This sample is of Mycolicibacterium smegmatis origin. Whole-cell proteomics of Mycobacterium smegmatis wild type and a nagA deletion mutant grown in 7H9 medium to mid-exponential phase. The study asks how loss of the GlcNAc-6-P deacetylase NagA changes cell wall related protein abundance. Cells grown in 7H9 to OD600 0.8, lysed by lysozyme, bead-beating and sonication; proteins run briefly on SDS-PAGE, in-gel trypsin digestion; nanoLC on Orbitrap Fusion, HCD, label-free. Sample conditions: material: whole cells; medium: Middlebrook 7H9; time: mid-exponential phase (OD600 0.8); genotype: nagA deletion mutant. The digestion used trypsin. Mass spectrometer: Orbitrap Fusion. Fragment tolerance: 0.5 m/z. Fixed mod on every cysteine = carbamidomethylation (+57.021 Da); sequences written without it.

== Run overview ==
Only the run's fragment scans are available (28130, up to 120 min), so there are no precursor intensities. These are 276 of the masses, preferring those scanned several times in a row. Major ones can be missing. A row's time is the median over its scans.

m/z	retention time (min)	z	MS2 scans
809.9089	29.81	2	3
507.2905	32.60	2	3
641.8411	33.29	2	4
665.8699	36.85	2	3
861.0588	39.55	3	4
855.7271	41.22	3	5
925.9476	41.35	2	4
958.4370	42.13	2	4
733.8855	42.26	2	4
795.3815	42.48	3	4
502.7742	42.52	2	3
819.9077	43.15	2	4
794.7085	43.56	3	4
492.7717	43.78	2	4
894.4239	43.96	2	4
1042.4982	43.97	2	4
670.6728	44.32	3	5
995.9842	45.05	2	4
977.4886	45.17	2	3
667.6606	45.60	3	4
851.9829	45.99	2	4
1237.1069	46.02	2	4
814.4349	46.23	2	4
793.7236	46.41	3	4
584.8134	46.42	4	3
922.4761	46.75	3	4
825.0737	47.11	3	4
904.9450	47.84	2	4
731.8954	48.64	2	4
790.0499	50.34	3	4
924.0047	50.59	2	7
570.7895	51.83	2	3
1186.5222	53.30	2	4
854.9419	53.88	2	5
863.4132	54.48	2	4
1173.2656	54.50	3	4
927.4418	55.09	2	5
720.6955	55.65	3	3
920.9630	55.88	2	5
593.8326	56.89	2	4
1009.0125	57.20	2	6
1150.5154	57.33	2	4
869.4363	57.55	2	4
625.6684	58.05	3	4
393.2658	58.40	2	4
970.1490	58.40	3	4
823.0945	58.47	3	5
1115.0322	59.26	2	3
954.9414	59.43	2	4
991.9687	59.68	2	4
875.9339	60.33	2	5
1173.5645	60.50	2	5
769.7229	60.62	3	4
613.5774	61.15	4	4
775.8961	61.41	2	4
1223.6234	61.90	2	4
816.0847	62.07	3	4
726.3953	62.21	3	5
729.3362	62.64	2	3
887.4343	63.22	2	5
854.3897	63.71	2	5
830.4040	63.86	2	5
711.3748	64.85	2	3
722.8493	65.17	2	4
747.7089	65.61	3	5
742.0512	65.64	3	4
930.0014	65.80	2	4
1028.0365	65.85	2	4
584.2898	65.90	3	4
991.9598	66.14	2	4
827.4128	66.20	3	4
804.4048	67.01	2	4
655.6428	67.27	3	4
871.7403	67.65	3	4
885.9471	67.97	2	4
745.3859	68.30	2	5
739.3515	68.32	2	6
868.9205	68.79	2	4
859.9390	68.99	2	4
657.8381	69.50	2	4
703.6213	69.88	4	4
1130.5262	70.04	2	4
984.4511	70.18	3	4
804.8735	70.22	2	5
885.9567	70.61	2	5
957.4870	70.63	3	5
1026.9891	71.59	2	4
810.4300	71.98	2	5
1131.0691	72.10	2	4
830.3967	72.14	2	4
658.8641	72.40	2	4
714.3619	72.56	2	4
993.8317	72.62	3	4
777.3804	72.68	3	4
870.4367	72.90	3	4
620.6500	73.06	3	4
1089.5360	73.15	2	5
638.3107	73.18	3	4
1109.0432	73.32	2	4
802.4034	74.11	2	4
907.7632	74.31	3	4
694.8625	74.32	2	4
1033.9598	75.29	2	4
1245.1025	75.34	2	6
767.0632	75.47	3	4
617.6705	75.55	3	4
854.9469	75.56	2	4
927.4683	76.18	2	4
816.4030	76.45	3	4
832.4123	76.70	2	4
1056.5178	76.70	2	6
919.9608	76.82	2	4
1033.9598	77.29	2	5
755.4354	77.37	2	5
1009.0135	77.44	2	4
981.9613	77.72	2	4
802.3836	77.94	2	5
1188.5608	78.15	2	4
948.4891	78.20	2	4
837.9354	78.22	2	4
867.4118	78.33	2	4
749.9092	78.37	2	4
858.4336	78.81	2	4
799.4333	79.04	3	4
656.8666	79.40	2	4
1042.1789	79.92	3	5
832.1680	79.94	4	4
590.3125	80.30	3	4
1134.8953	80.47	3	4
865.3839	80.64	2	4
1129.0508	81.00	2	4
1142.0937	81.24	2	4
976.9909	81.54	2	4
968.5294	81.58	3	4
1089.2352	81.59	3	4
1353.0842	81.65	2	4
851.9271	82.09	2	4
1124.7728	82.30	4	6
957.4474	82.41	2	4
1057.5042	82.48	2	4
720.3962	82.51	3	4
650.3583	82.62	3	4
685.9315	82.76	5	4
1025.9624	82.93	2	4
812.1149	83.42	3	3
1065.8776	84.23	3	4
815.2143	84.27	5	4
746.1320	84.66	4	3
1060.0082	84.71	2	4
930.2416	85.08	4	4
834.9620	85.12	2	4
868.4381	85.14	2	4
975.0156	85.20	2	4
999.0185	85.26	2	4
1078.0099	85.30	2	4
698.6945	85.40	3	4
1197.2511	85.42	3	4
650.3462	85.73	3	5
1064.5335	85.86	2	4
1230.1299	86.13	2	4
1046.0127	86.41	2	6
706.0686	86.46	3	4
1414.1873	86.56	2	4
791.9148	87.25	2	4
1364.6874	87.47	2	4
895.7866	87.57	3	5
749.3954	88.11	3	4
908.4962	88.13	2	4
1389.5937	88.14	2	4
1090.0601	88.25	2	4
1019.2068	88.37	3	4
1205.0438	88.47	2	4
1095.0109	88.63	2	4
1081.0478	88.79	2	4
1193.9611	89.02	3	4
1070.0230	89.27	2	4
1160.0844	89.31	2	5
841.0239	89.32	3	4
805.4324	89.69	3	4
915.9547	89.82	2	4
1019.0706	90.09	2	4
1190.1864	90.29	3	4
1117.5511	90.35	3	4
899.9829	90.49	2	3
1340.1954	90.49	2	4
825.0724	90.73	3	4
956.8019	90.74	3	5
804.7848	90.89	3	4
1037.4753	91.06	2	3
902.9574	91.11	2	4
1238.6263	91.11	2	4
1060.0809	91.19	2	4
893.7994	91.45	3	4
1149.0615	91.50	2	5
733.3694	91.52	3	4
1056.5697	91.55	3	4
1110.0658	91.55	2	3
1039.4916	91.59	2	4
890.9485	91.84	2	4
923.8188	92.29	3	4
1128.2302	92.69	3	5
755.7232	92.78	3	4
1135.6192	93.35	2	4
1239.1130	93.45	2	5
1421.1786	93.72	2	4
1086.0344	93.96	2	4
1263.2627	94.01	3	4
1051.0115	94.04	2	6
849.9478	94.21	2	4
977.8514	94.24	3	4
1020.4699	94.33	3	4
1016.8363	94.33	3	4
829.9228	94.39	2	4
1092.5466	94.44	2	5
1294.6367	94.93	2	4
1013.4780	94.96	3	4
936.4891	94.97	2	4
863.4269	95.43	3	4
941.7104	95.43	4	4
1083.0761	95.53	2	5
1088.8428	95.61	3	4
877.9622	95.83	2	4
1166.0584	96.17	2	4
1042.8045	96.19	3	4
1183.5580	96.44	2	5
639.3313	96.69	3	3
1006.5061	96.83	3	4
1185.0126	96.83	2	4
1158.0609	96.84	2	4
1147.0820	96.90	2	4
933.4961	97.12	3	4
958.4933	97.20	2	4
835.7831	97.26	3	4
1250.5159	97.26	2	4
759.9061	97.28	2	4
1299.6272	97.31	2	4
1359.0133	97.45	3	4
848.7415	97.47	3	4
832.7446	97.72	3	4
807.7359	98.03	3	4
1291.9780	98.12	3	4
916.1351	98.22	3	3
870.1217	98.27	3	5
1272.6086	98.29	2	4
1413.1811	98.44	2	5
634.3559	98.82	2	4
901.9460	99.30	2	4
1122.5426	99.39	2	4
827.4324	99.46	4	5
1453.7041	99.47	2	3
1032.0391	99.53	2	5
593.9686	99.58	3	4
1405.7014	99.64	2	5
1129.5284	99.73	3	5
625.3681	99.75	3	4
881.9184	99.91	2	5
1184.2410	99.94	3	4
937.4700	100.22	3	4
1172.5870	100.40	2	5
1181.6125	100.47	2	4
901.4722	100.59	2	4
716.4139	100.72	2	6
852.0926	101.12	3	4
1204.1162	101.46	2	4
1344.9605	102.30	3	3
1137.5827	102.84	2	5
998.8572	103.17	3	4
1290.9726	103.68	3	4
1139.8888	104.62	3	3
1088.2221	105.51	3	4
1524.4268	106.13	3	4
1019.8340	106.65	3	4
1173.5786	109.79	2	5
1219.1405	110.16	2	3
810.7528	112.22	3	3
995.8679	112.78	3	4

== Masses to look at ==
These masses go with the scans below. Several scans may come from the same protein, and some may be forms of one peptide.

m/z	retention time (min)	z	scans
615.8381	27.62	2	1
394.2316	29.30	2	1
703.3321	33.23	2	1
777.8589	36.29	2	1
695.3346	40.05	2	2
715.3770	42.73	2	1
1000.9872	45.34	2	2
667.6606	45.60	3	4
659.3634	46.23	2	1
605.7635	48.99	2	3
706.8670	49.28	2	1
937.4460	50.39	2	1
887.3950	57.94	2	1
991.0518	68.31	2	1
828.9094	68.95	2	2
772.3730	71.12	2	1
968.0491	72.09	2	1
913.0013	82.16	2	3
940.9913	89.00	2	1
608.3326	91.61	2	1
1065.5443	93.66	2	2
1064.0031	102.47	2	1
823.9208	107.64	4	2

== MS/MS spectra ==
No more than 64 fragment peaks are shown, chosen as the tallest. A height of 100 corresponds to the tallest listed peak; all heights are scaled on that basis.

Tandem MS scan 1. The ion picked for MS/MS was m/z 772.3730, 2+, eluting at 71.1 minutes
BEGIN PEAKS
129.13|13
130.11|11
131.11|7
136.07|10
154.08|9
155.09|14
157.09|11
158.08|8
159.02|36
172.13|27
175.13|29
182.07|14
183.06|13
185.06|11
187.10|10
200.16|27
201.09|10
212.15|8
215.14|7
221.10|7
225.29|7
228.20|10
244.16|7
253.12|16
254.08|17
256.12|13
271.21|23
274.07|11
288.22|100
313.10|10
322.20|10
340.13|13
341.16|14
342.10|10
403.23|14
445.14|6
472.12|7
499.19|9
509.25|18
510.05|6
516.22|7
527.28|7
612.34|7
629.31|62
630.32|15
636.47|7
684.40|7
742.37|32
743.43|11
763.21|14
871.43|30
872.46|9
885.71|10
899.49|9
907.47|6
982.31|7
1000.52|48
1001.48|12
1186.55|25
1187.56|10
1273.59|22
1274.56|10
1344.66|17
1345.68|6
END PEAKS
Sequence: QAASWEELPEDIR
ID confidence: 0.99
Protein: FeS assembly protein SufB (sufB, A0QWZ9)
Peak labels:
288.22 y2
629.31 y5
1000.52 y8
159.02 immonium W
742.37 y6
871.43 y7
175.13 y1
200.16 b2
172.13 a2
1186.55 y9
271.21 b3 or y2-NH3
1273.59 y10
254.08 b3-NH3
1344.66 y11
253.12 b3-H2O
630.32 y5 13C
763.21 precursor-H2O++
182.07 b2-H2O
341.16 b4-NH3
403.23 y3
340.13 b4-H2O
1001.48 y8 13C
157.09 y1-H2O
743.43 y6 13C
1187.56 y9 13C
1274.56 y10 13C
872.46 y7 13C
527.28 b5-NH3
516.22 a5
612.34 y5-NH3
1345.68 y11 13C

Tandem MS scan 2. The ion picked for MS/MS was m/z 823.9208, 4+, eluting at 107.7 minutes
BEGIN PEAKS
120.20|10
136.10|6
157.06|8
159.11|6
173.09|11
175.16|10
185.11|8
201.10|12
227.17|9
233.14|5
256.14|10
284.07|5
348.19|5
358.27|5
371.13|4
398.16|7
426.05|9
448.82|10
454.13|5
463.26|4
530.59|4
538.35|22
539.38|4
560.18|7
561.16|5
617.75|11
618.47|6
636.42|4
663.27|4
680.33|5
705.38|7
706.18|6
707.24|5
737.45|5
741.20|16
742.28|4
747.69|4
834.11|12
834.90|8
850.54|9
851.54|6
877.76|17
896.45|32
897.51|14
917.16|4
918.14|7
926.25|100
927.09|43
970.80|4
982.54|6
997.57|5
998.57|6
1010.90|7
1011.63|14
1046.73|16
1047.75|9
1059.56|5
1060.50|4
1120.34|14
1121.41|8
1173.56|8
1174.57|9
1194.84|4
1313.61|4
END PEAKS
Sequence: SLFPEMSDFFAGLPSWASIRPVFGDHIIR
ID confidence: 0.90
Protein: Heat shock protein hspX (hspX, I7FFV0)
Peak labels:
926.25 y16++
538.35 y4
877.76 y15++
741.20 y13++ or y20-H2O+++
1046.73 y19++
1120.34 y20++
201.10 b2
834.11 y14++
173.09 a2
617.75 y16+++
120.20 immonium F
175.16 y1
157.06 y1-H2O
1173.56 a10
159.11 immonium W
348.19 b3
636.42 y5-NH3
539.38 y4 13C

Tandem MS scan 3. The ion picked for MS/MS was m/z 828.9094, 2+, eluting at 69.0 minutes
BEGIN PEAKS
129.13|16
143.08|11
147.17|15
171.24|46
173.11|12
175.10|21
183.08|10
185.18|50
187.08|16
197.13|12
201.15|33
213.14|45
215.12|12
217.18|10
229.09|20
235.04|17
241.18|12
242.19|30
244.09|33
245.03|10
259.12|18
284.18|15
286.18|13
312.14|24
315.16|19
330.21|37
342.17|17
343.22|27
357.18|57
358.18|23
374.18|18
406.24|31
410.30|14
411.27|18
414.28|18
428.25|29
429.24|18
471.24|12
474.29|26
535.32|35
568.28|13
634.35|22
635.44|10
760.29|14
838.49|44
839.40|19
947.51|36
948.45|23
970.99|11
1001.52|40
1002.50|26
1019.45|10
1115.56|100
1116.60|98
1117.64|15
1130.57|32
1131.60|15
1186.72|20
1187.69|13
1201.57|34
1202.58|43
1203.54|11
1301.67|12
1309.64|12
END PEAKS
Sequence: LGADVAEYGFVETSAK
ID confidence: 0.99
Protein: Translation initiation factor IF-3 (infC, I7GC56)
Peak labels:
357.18 b4
171.24 b2
838.49 y8
1001.52 y9
535.32 y5
1201.57 y11
201.15 y2-NH3
1130.57 y10
406.24 y4
242.19 b3
428.25 a5
1002.50 y9 13C
634.35 y6
839.40 y8 13C
129.13 y1-H2O
1131.60 y10 13C
147.17 y1
143.08 a2
635.44 y6 13C

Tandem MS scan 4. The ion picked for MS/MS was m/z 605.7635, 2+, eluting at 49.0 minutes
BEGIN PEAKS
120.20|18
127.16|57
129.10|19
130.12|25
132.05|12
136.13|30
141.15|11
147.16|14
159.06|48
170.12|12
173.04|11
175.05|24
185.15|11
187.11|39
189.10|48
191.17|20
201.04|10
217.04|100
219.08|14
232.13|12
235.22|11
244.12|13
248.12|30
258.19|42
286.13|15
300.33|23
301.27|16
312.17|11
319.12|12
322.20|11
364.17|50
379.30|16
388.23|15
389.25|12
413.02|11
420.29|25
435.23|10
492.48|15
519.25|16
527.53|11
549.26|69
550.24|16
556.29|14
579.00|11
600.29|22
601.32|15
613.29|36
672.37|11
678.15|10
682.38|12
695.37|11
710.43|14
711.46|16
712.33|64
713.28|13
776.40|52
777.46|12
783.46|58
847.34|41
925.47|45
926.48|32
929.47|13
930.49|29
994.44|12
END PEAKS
Sequence: SEFAYGSFM[Oxidation]R
ID confidence: 0.99
Protein: Heat shock protein hspX (hspX, I7FFV0)
Peak labels:
217.04 b2
776.40 y6
364.17 b3
189.10 a2
847.34 y7
613.29 y5
136.13 immonium Y
175.05 y1
120.20 immonium F
556.29 y4
994.44 y8
777.46 y6 13C
322.20 y2
435.23 b4

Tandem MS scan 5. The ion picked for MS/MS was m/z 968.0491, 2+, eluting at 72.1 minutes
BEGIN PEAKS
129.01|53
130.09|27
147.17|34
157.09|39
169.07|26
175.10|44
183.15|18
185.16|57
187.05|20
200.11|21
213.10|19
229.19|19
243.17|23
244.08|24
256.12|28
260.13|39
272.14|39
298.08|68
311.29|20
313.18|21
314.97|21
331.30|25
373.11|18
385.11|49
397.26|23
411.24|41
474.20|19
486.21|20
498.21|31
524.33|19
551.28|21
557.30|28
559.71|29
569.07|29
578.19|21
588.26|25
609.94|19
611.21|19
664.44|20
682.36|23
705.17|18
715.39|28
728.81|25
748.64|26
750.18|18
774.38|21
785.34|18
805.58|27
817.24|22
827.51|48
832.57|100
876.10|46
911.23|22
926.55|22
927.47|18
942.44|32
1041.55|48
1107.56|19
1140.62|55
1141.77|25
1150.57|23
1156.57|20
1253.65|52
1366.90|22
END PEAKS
Sequence: ALSPAELIVVDRNPEALK
ID confidence: 0.99
Protein: Alcohol dehydrogenase (MSMEG_1977, A0QTV3)
Peak labels:
832.57 y15++
185.16 b2
1140.62 y10
129.01 y1-H2O
1253.65 y11
827.51 y7
1041.55 y9
876.10 y16++
157.09 a2
260.13 y2
272.14 b3
147.17 y1
942.44 y8
557.30 y5
748.64 y13++
1141.77 y10 13C
331.30 y3
244.08 a3
682.36 b7
243.17 y2-NH3
1366.90 y12
551.28 b6-H2O
313.18 y3-H2O
664.44 b7-H2O

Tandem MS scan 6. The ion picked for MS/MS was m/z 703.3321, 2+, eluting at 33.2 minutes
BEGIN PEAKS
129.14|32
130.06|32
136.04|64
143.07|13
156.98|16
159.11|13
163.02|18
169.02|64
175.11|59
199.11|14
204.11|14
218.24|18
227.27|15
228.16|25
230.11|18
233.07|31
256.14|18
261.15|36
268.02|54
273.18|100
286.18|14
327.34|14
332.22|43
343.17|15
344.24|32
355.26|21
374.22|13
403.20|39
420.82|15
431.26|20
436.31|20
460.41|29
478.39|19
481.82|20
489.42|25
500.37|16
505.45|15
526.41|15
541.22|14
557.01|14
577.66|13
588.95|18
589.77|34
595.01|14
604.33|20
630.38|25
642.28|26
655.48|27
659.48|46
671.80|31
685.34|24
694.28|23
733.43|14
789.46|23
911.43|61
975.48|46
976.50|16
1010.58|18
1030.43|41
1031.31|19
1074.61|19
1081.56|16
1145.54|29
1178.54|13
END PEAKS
Sequence: YPAVWM[Oxidation]TGEHAK
ID confidence: 0.99
Protein: FeS assembly protein SufB (sufB, A0QWZ9)
Peak labels:
975.48 y8
332.22 b3
261.15 b2
129.14 y1-H2O
233.07 a2
1145.54 y10
642.28 y6
789.46 y7
694.28 precursor-H2O++
355.26 y3
431.26 b4
1074.61 y9
218.24 y2
976.50 y8 13C
541.22 y5
159.11 immonium W

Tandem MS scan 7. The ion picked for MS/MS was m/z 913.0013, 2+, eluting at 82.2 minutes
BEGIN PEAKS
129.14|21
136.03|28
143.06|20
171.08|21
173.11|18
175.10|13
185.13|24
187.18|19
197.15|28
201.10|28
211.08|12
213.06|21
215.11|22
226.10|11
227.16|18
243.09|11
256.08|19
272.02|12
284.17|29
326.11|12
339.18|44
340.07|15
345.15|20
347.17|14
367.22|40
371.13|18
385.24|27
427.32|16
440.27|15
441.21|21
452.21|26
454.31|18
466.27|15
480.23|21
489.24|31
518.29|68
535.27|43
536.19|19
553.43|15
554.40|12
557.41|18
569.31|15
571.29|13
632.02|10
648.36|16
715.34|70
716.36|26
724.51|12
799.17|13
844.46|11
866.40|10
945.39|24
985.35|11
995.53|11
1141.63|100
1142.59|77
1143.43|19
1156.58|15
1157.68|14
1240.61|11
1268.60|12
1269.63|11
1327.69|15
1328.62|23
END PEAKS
Sequence: GILTISVPVTEPEAAAEK
ID confidence: 0.99
Protein: Heat shock protein hspX (hspX, I7FFV0)
Peak labels:
1141.63 y11
1142.59 y11 13C
715.34 y7
367.22 b4-H2O
489.24 y5
284.17 b3
385.24 b4
716.36 y7 13C
945.39 y9
129.14 y1-H2O
171.08 b2
480.23 b5-H2O
143.06 a2
256.08 a3
557.41 a6
1327.69 y13
347.17 y3
571.29 y11++
844.46 y8
1240.61 y12

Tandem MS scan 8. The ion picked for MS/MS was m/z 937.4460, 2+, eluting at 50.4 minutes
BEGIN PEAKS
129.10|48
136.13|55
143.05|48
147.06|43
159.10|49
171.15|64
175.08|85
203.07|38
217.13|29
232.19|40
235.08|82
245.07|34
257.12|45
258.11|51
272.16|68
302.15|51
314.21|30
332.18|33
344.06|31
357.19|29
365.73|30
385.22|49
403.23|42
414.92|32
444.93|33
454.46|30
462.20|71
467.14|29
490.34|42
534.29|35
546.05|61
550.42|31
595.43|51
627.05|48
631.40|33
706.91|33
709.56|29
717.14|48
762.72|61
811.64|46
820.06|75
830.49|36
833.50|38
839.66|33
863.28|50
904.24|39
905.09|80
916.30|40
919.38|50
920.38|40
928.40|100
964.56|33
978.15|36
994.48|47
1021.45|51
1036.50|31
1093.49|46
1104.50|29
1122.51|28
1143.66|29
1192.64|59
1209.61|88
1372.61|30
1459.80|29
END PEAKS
Sequence: VAMLSYSTGTSGTGADVEK
ID confidence: 0.99
Protein: Phosphate acetyltransferase (pta, I7FWZ7)
Peak labels:
928.40 precursor-H2O++
1209.61 y13
171.15 b2
136.13 immonium Y
1021.45 y11
302.15 b3
863.28 y9
129.10 y1-H2O
143.05 a2
147.06 y1
490.34 y4
964.56 y10
1372.61 y14
1459.80 y15
357.19 y3-H2O
1104.50 y12-H2O
1122.51 y12

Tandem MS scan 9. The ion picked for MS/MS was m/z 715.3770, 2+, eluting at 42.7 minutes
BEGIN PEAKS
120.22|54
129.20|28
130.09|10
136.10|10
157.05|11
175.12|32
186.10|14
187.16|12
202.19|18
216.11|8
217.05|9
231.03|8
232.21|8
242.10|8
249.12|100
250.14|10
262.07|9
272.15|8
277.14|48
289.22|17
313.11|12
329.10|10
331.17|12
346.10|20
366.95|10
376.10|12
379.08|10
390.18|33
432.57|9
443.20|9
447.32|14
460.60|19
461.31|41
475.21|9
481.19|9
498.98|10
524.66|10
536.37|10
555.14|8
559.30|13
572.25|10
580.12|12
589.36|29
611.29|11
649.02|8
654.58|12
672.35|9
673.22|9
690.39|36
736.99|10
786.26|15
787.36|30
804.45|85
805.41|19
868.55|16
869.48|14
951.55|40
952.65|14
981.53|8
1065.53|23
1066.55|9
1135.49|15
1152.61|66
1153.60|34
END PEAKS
Sequence: M[Oxidation]EVAVPQVNIASR
ID confidence: 0.98
Protein: Carboxylesterase (MSMEG_1570, A0QSR0)
Peak labels:
249.12 a2
120.22 a1
277.14 b2
175.12 y1
787.36 y7
447.32 b4
376.10 b3
157.05 y1-H2O
262.07 y2

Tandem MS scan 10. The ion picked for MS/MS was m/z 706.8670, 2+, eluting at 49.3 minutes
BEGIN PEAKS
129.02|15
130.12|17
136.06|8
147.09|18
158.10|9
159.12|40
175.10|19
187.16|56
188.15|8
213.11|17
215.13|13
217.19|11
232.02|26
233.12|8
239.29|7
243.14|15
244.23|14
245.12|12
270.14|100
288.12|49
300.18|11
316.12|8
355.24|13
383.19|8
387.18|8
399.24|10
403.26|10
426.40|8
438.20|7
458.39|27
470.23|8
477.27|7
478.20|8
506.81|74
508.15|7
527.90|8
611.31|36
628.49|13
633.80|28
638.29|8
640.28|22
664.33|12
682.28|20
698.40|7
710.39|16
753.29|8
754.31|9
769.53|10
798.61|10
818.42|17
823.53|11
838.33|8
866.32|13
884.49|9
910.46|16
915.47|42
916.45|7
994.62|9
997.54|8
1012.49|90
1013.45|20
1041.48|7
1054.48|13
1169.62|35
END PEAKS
Sequence: SVTLPPGADEDAIK
ID confidence: 0.99
Protein: Heat shock protein hspX (hspX, I7FFV0)
Peak labels:
270.14 b3-H2O
1012.49 y10
506.81 y10++
187.16 b2
288.12 b3
915.47 y9
159.12 a2
458.39 y9++
1013.45 y10 13C
147.09 y1
818.42 y8
130.12 y1-NH3
129.02 y1-H2O
243.14 y2-NH3
1054.48 a11
470.23 a5
838.33 b9
383.19 b4-H2O
916.45 y9 13C

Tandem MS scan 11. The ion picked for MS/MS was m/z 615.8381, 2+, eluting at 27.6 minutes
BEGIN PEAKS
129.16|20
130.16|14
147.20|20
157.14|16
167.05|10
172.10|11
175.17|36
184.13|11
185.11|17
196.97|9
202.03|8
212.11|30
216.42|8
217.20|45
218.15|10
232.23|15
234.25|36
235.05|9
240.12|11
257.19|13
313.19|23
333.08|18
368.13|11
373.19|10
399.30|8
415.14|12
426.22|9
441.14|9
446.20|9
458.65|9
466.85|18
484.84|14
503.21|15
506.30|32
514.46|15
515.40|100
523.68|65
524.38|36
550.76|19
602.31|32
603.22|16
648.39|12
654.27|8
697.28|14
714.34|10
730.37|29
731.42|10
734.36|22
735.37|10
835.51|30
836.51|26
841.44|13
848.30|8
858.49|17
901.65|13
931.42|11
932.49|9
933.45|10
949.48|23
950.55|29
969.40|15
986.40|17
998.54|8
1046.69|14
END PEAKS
Sequence: LAPNTSSNIVSK
ID confidence: 0.99
Protein: FeS assembly protein SufB (sufB, A0QWZ9)
Peak labels:
523.68 y10++
217.20 y2-NH3
234.25 y2
835.51 y8
949.48 y9
734.36 y7
129.16 y1-H2O
147.20 y1
333.08 y3
185.11 b2
157.14 a2
1046.69 y10
368.13 a4 or y7++
931.42 y9-H2O
735.37 y7 13C
167.05 b2-H2O
446.20 y4
654.27 b7-NH3

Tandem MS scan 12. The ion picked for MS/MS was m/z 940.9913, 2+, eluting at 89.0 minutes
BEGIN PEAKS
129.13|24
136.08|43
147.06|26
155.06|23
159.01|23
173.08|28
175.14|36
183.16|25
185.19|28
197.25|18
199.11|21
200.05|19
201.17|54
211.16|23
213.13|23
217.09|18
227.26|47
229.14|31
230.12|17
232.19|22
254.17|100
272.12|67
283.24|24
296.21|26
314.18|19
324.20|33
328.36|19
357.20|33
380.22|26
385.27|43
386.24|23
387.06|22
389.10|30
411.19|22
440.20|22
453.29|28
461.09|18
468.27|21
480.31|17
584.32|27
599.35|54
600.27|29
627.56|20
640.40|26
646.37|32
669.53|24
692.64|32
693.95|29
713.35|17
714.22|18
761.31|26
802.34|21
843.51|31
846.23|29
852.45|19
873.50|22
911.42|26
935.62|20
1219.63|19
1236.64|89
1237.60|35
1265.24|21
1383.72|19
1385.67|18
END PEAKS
Sequence: ATVLIFPDLNTGNNTYK
ID confidence: 0.99
Protein: Phosphate acetyltransferase (pta, I7FWZ7)
Peak labels:
254.17 b3-H2O
1236.64 y11
272.12 b3
385.27 b4
136.08 immonium Y
1237.60 y11 13C
357.20 a4
692.64 y12++
173.08 b2
147.06 y1
911.42 y8
129.13 y1-H2O
155.06 b2-H2O
411.19 y3
627.56 b6-H2O
1383.72 y12
1219.63 y11-NH3
480.31 b5-H2O

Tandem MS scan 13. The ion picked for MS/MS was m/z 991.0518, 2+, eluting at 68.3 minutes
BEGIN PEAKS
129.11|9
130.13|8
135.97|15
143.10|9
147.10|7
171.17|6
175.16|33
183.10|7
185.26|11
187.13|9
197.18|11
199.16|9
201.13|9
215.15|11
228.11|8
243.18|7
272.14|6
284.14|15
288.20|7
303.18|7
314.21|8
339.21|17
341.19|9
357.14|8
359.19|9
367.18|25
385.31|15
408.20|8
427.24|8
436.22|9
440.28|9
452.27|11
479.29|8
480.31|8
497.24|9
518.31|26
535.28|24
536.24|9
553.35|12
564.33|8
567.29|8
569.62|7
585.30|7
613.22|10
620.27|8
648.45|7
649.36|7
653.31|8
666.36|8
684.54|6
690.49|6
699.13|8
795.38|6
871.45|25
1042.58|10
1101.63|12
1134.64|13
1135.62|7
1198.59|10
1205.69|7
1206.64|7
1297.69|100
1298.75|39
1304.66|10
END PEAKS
Relative to scan 7, the neutral mass is about 156.10 Da heavier. Shared peaks include scan 7's b2, b3 and b4. Shifted by that mass, divided by the ion's charge: scan 7's y7 to 871.45 (y8 here), y9 to 1101.63 (y10 here), y11 to 1297.69 (y12 here), y11++ to 649.36 (y12++ here).
Sequence: GILTISVPVTEPEAAAEKR
ID confidence: 0.99
Protein: Heat shock protein hspX (hspX, I7FFV0)
Peak labels:
1297.69 y12
1298.75 y12 13C
175.16 y1
367.18 b4-H2O
871.45 y8
385.31 b4
284.14 b3
1101.63 y10
143.10 a2
666.36 b7-H2O
699.13 y13++
567.29 b6-H2O
303.18 y2
649.36 y12++
585.30 b6
684.54 b7
171.17 b2

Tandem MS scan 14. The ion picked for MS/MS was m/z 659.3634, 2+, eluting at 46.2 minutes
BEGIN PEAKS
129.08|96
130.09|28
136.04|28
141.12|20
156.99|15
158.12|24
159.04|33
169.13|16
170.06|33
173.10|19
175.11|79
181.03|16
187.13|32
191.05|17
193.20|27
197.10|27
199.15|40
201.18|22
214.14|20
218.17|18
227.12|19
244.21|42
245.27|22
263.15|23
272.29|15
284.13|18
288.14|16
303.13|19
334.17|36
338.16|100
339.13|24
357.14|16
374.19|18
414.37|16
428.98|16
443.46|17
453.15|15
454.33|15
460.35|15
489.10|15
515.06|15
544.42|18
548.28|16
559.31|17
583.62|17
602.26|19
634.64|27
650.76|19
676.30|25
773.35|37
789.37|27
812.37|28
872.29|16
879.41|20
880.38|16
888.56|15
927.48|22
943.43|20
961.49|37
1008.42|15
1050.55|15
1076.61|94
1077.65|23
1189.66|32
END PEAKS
Sequence: KIDTALQIMER
ID confidence: 0.99
Protein: Phosphate acetyltransferase (pta, I7FWZ7)
Peak labels:
1076.61 y9
175.11 y1
961.49 y8
1189.66 y10
789.37 y6
676.30 y5
158.12 y1-NH3
1077.65 y9 13C
214.14 a2
548.28 y4
357.14 b3

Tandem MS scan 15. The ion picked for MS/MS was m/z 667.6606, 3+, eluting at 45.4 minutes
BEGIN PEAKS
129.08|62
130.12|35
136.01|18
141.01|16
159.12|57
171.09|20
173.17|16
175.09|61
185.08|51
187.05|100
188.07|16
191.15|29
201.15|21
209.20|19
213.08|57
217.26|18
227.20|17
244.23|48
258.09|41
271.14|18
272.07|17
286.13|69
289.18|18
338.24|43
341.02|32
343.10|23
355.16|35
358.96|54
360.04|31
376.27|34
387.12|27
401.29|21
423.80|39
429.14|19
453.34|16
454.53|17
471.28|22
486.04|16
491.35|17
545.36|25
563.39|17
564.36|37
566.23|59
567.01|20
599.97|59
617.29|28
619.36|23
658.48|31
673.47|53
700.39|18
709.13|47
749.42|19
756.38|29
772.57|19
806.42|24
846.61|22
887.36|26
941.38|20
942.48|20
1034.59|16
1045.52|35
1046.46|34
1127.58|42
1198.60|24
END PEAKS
Sequence: GEVLSVAFAGEGQHQDTGAK
ID confidence: 0.99
Protein: FeS assembly protein SufB (sufB, A0QWZ9)
Peak labels:
187.05 b2
286.13 b3
129.08 y1-H2O
599.97 y12++
159.12 a2
673.47 y13++
709.13 y14++
1127.58 y11
258.09 a3
564.36 y11++
376.27 y4
756.38 y7
1198.60 y12
619.36 y6
471.28 y9++
201.15 y2-NH3
941.38 y9
749.42 y15-H2O++
491.35 y5

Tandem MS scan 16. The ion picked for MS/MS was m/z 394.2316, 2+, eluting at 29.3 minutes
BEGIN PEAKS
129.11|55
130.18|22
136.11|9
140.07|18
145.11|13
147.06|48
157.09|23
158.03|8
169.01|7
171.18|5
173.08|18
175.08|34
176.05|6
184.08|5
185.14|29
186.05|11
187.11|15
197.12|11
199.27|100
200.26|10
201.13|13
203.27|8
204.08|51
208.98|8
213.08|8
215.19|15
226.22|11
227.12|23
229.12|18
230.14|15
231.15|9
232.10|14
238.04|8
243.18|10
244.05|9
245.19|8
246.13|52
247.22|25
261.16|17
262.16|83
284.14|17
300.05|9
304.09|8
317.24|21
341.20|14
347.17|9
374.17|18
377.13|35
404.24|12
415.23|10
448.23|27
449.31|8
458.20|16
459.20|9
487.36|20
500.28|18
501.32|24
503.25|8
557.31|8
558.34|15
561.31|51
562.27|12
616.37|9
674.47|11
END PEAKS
Sequence: IILADDK
ID confidence: 0.99
Protein: L-ectoine synthase (ectC, A0QZ51)
Peak labels:
199.27 a2
262.16 y2
129.11 y1-H2O
561.31 y5
147.06 y1
377.13 y3
448.23 y4
227.12 b2
562.27 y5 13C
674.47 y6
449.31 y4 13C

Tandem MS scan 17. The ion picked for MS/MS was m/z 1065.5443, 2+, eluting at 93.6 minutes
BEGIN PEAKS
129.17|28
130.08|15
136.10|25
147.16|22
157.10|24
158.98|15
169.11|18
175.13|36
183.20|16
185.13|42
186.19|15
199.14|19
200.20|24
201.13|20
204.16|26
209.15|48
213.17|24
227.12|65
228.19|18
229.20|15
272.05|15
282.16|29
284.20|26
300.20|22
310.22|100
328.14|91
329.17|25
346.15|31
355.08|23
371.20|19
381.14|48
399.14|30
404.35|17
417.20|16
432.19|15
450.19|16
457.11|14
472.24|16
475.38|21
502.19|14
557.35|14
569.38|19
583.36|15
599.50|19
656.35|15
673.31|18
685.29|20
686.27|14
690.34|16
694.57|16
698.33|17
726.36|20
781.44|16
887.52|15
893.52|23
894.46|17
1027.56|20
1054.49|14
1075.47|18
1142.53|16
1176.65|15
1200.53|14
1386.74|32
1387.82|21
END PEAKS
Sequence: [Acetyl]-TTTPETAPLTQEETIASLGK
ID confidence: 0.90
Protein: FeS assembly protein SufB (sufB, A0QWZ9)
Peak labels:
328.14 b3-H2O
227.12 b2-H2O
1386.74 y13
346.15 b3
129.17 y1-H2O
204.16 y2
300.20 y3-NH3
147.16 y1
475.38 y5
1387.82 y13 13C
1027.56 a10
726.36 b7-H2O
1075.47 y10
673.31 b6
404.35 y4
1176.65 y11

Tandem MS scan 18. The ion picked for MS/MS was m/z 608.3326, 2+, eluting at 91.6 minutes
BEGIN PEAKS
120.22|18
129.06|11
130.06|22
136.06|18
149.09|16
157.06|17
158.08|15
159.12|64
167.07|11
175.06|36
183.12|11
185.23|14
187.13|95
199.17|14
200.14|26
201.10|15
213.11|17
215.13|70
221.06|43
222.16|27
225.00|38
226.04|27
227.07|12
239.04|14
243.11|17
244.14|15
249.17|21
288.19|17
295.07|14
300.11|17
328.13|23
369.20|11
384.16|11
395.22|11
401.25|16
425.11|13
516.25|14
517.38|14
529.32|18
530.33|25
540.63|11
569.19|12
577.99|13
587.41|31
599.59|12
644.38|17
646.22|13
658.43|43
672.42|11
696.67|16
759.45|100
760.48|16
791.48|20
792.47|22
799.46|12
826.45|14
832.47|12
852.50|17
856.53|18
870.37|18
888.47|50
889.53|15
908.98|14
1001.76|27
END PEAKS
Sequence: DVLETAGELLR
ID confidence: 0.99
Protein: Transcriptional regulator, ArsR family protein (MSMEG_4486, A0R0S0)
Peak labels:
759.45 y7
187.13 a2
215.13 b2
888.47 y8
658.43 y6
175.06 y1
587.41 y5
530.33 y4
328.13 b3
300.11 a3
288.19 y2
760.48 y7 13C
401.25 y3
889.53 y8 13C
599.59 precursor-H2O++

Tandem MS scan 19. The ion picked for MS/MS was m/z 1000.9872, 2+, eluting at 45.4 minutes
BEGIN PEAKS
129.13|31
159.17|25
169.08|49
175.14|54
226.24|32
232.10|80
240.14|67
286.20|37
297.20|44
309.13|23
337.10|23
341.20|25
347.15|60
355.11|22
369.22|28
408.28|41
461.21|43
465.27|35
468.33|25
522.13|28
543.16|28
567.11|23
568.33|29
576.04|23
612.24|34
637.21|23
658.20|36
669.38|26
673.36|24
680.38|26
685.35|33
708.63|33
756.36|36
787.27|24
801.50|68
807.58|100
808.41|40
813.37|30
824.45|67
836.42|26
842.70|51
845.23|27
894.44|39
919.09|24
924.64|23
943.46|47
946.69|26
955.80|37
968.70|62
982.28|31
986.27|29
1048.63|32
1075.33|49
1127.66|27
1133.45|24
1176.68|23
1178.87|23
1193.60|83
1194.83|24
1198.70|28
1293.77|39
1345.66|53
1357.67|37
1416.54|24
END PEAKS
Same neutral mass as scan 15, at another charge and at about the same time. Shared peaks include that scan's b3, y7, y11, y12 and y13++.
Sequence: GEVLSVAFAGEGQHQDTGAK
ID confidence: 0.90
Protein: FeS assembly protein SufB (sufB, A0QWZ9)
Peak labels:
1345.66 y13
169.08 b2-H2O
286.20 b3
756.36 y7
129.13 y1-H2O
813.37 b16++
1198.70 y12
1127.66 y11
468.33 b5-H2O
159.17 a2
673.36 y13++
1416.54 y14

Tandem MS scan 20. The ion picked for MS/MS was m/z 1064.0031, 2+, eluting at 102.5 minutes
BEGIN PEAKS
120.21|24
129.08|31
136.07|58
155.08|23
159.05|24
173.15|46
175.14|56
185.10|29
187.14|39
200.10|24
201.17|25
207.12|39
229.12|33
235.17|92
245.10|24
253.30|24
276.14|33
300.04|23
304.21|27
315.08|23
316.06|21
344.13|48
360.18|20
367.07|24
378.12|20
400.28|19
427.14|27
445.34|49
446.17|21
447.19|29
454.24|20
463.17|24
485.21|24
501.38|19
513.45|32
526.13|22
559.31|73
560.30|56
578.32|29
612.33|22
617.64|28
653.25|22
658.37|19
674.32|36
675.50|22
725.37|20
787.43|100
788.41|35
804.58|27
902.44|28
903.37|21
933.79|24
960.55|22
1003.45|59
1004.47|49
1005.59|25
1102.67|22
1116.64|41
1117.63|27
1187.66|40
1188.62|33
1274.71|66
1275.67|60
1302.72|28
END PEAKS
Sequence: YALDDFQSAITDLDNGNVR
ID confidence: 0.99
Protein: Alcohol dehydrogenase (MSMEG_1977, A0QTV3)
Peak labels:
787.43 y7
235.17 b2
559.31 y5
1274.71 y12
1275.67 y12 13C
1003.45 y9
175.14 y1
445.34 y4
1116.64 y10
1187.66 y11
207.12 a2
674.32 y6
788.41 y7 13C
1188.62 y11 13C
578.32 b5
902.44 y8
1117.63 y10 13C
463.17 b4
120.21 immonium F
725.37 b6

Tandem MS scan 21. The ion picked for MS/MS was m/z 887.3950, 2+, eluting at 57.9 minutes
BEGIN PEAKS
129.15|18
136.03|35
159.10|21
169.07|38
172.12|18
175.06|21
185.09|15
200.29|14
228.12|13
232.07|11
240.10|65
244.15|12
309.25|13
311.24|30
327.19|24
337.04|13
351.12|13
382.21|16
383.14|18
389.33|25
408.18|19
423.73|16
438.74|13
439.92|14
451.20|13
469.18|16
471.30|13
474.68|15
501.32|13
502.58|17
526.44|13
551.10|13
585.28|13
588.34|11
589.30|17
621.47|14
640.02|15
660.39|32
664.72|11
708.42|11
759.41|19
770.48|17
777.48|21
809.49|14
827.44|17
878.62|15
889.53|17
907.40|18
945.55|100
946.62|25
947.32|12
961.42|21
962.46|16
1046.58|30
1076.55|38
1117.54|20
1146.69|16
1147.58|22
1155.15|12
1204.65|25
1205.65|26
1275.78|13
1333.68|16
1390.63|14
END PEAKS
Sequence: YGYGWADSDVAGASAQR
ID confidence: 0.99
Protein: FeS assembly protein SufB (sufB, A0QWZ9)
Peak labels:
1076.55 y11
660.39 y7
1147.58 y12
159.10 immonium W
961.42 y10
777.48 y15++
175.06 y1
759.41 y8
589.30 y6
1333.68 y13
962.46 y10 13C
878.62 precursor-H2O++
1390.63 y14

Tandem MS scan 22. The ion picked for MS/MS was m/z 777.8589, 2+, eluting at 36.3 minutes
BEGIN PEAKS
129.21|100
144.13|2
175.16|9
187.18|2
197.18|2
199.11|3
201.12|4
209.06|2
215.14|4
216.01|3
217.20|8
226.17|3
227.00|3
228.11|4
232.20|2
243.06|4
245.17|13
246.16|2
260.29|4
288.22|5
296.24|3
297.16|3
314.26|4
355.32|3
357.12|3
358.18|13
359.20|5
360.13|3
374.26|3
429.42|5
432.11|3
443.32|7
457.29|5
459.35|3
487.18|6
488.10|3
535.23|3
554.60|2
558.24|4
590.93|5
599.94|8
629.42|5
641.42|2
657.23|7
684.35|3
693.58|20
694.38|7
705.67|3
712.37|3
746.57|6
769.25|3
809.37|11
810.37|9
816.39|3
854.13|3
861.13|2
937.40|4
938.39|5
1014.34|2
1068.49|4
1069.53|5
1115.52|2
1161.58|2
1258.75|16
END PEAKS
Sequence: IEDEMKDGGYELR
ID confidence: 0.99
Protein: Heat shock protein hspX (hspX, I7FFV0)
Peak labels:
358.18 b3
809.37 y7
175.16 y1
487.18 b4
288.22 y2
243.06 b2
937.40 y8
1068.49 y9
215.14 a2

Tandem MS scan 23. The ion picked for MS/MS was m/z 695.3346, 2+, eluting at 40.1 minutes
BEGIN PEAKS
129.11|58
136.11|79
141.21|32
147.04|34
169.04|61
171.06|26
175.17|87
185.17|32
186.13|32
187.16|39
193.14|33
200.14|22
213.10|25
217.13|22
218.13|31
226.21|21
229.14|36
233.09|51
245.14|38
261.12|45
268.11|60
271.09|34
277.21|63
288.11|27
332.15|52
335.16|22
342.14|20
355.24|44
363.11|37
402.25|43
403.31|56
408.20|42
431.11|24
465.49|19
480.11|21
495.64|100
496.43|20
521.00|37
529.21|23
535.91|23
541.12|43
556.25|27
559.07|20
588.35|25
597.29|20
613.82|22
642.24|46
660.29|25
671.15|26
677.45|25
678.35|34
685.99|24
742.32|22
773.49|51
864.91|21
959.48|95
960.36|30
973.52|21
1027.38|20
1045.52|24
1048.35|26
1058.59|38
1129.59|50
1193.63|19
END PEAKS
Compared with scan 6, this peptide measures about 15.99 Da lighter. Recurring here: scan 6's b2, b3, b4, y2, y3 and y6. Shifted by that mass: scan 6's y7 to 773.49, y8 to 959.48, y9 to 1058.59, y10 to 1129.59.
Sequence: YPAVWMTGEHAK
ID confidence: 0.99
Protein: FeS assembly protein SufB (sufB, A0QWZ9)
Peak labels:
959.48 y8
129.11 y1-H2O
403.31 a4
332.15 b3
773.49 y7
233.09 a2
1129.59 y10
642.24 y6
261.12 b2
355.24 y3
1058.59 y9
147.04 y1
218.13 y2
960.36 y8 13C
556.25 y10-H2O++
431.11 b4
613.82 y11++
200.14 y2-H2O

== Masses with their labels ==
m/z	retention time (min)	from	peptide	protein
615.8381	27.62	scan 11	LAPNTSSNIVSK	sufB
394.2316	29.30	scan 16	IILADDK	ectC
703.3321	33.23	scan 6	YPAVWM[Oxidation]TGEHAK	sufB
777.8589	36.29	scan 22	IEDEMKDGGYELR	hspX
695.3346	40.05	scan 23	YPAVWMTGEHAK	sufB
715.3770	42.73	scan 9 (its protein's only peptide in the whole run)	M[Oxidation]EVAVPQVNIASR	Carboxylesterase (A0QSR0) (rests on one peptide)
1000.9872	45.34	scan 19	GEVLSVAFAGEGQHQDTGAK	sufB
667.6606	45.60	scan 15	GEVLSVAFAGEGQHQDTGAK	sufB
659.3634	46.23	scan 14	KIDTALQIMER	pta
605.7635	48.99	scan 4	SEFAYGSFM[Oxidation]R	hspX
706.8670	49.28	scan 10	SVTLPPGADEDAIK	hspX
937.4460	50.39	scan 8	VAMLSYSTGTSGTGADVEK	pta
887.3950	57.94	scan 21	YGYGWADSDVAGASAQR	sufB
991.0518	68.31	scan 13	GILTISVPVTEPEAAAEKR	hspX
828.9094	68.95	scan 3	LGADVAEYGFVETSAK	infC
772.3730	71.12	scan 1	QAASWEELPEDIR	sufB
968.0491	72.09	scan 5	ALSPAELIVVDRNPEALK	Alcohol dehydrogenase (A0QTV3)
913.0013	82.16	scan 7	GILTISVPVTEPEAAAEK	hspX
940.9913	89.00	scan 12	ATVLIFPDLNTGNNTYK	pta
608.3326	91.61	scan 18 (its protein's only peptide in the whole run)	DVLETAGELLR	Transcriptional regulator, ArsR family protein (A0R0S0) (rests on one peptide)
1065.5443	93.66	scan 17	[Acetyl]-TTTPETAPLTQEETIASLGK	sufB
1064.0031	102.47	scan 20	YALDDFQSAITDLDNGNVR	Alcohol dehydrogenase (A0QTV3)
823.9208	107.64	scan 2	SLFPEMSDFFAGLPSWASIRPVFGDHIIR	hspX

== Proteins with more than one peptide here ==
- Scans 1, 6, 11, 15, 17, 19, 21 and 23: 6 peptides of FeS assembly protein SufB (sufB, A0QWZ9). These scans cover residues 2-38, 99-111, 311-342 and 346-357 of its 477 residues.
- Scans 2, 4, 7, 10, 13 and 22: 6 peptides of Heat shock protein hspX (hspX, I7FFV0). These scans cover residues 12-53, 90-113 and 119-137 of its 145 residues.
- Scans 5 and 20: 2 peptides of Alcohol dehydrogenase (MSMEG_1977, A0QTV3). These scans cover residues 190-207 and 316-334 of its 341 residues.
- Scans 8, 12 and 14: 3 peptides of Phosphate acetyltransferase (pta, I7FWZ7). These scans cover residues 335-345, 564-582 and 627-643 of its 692 residues.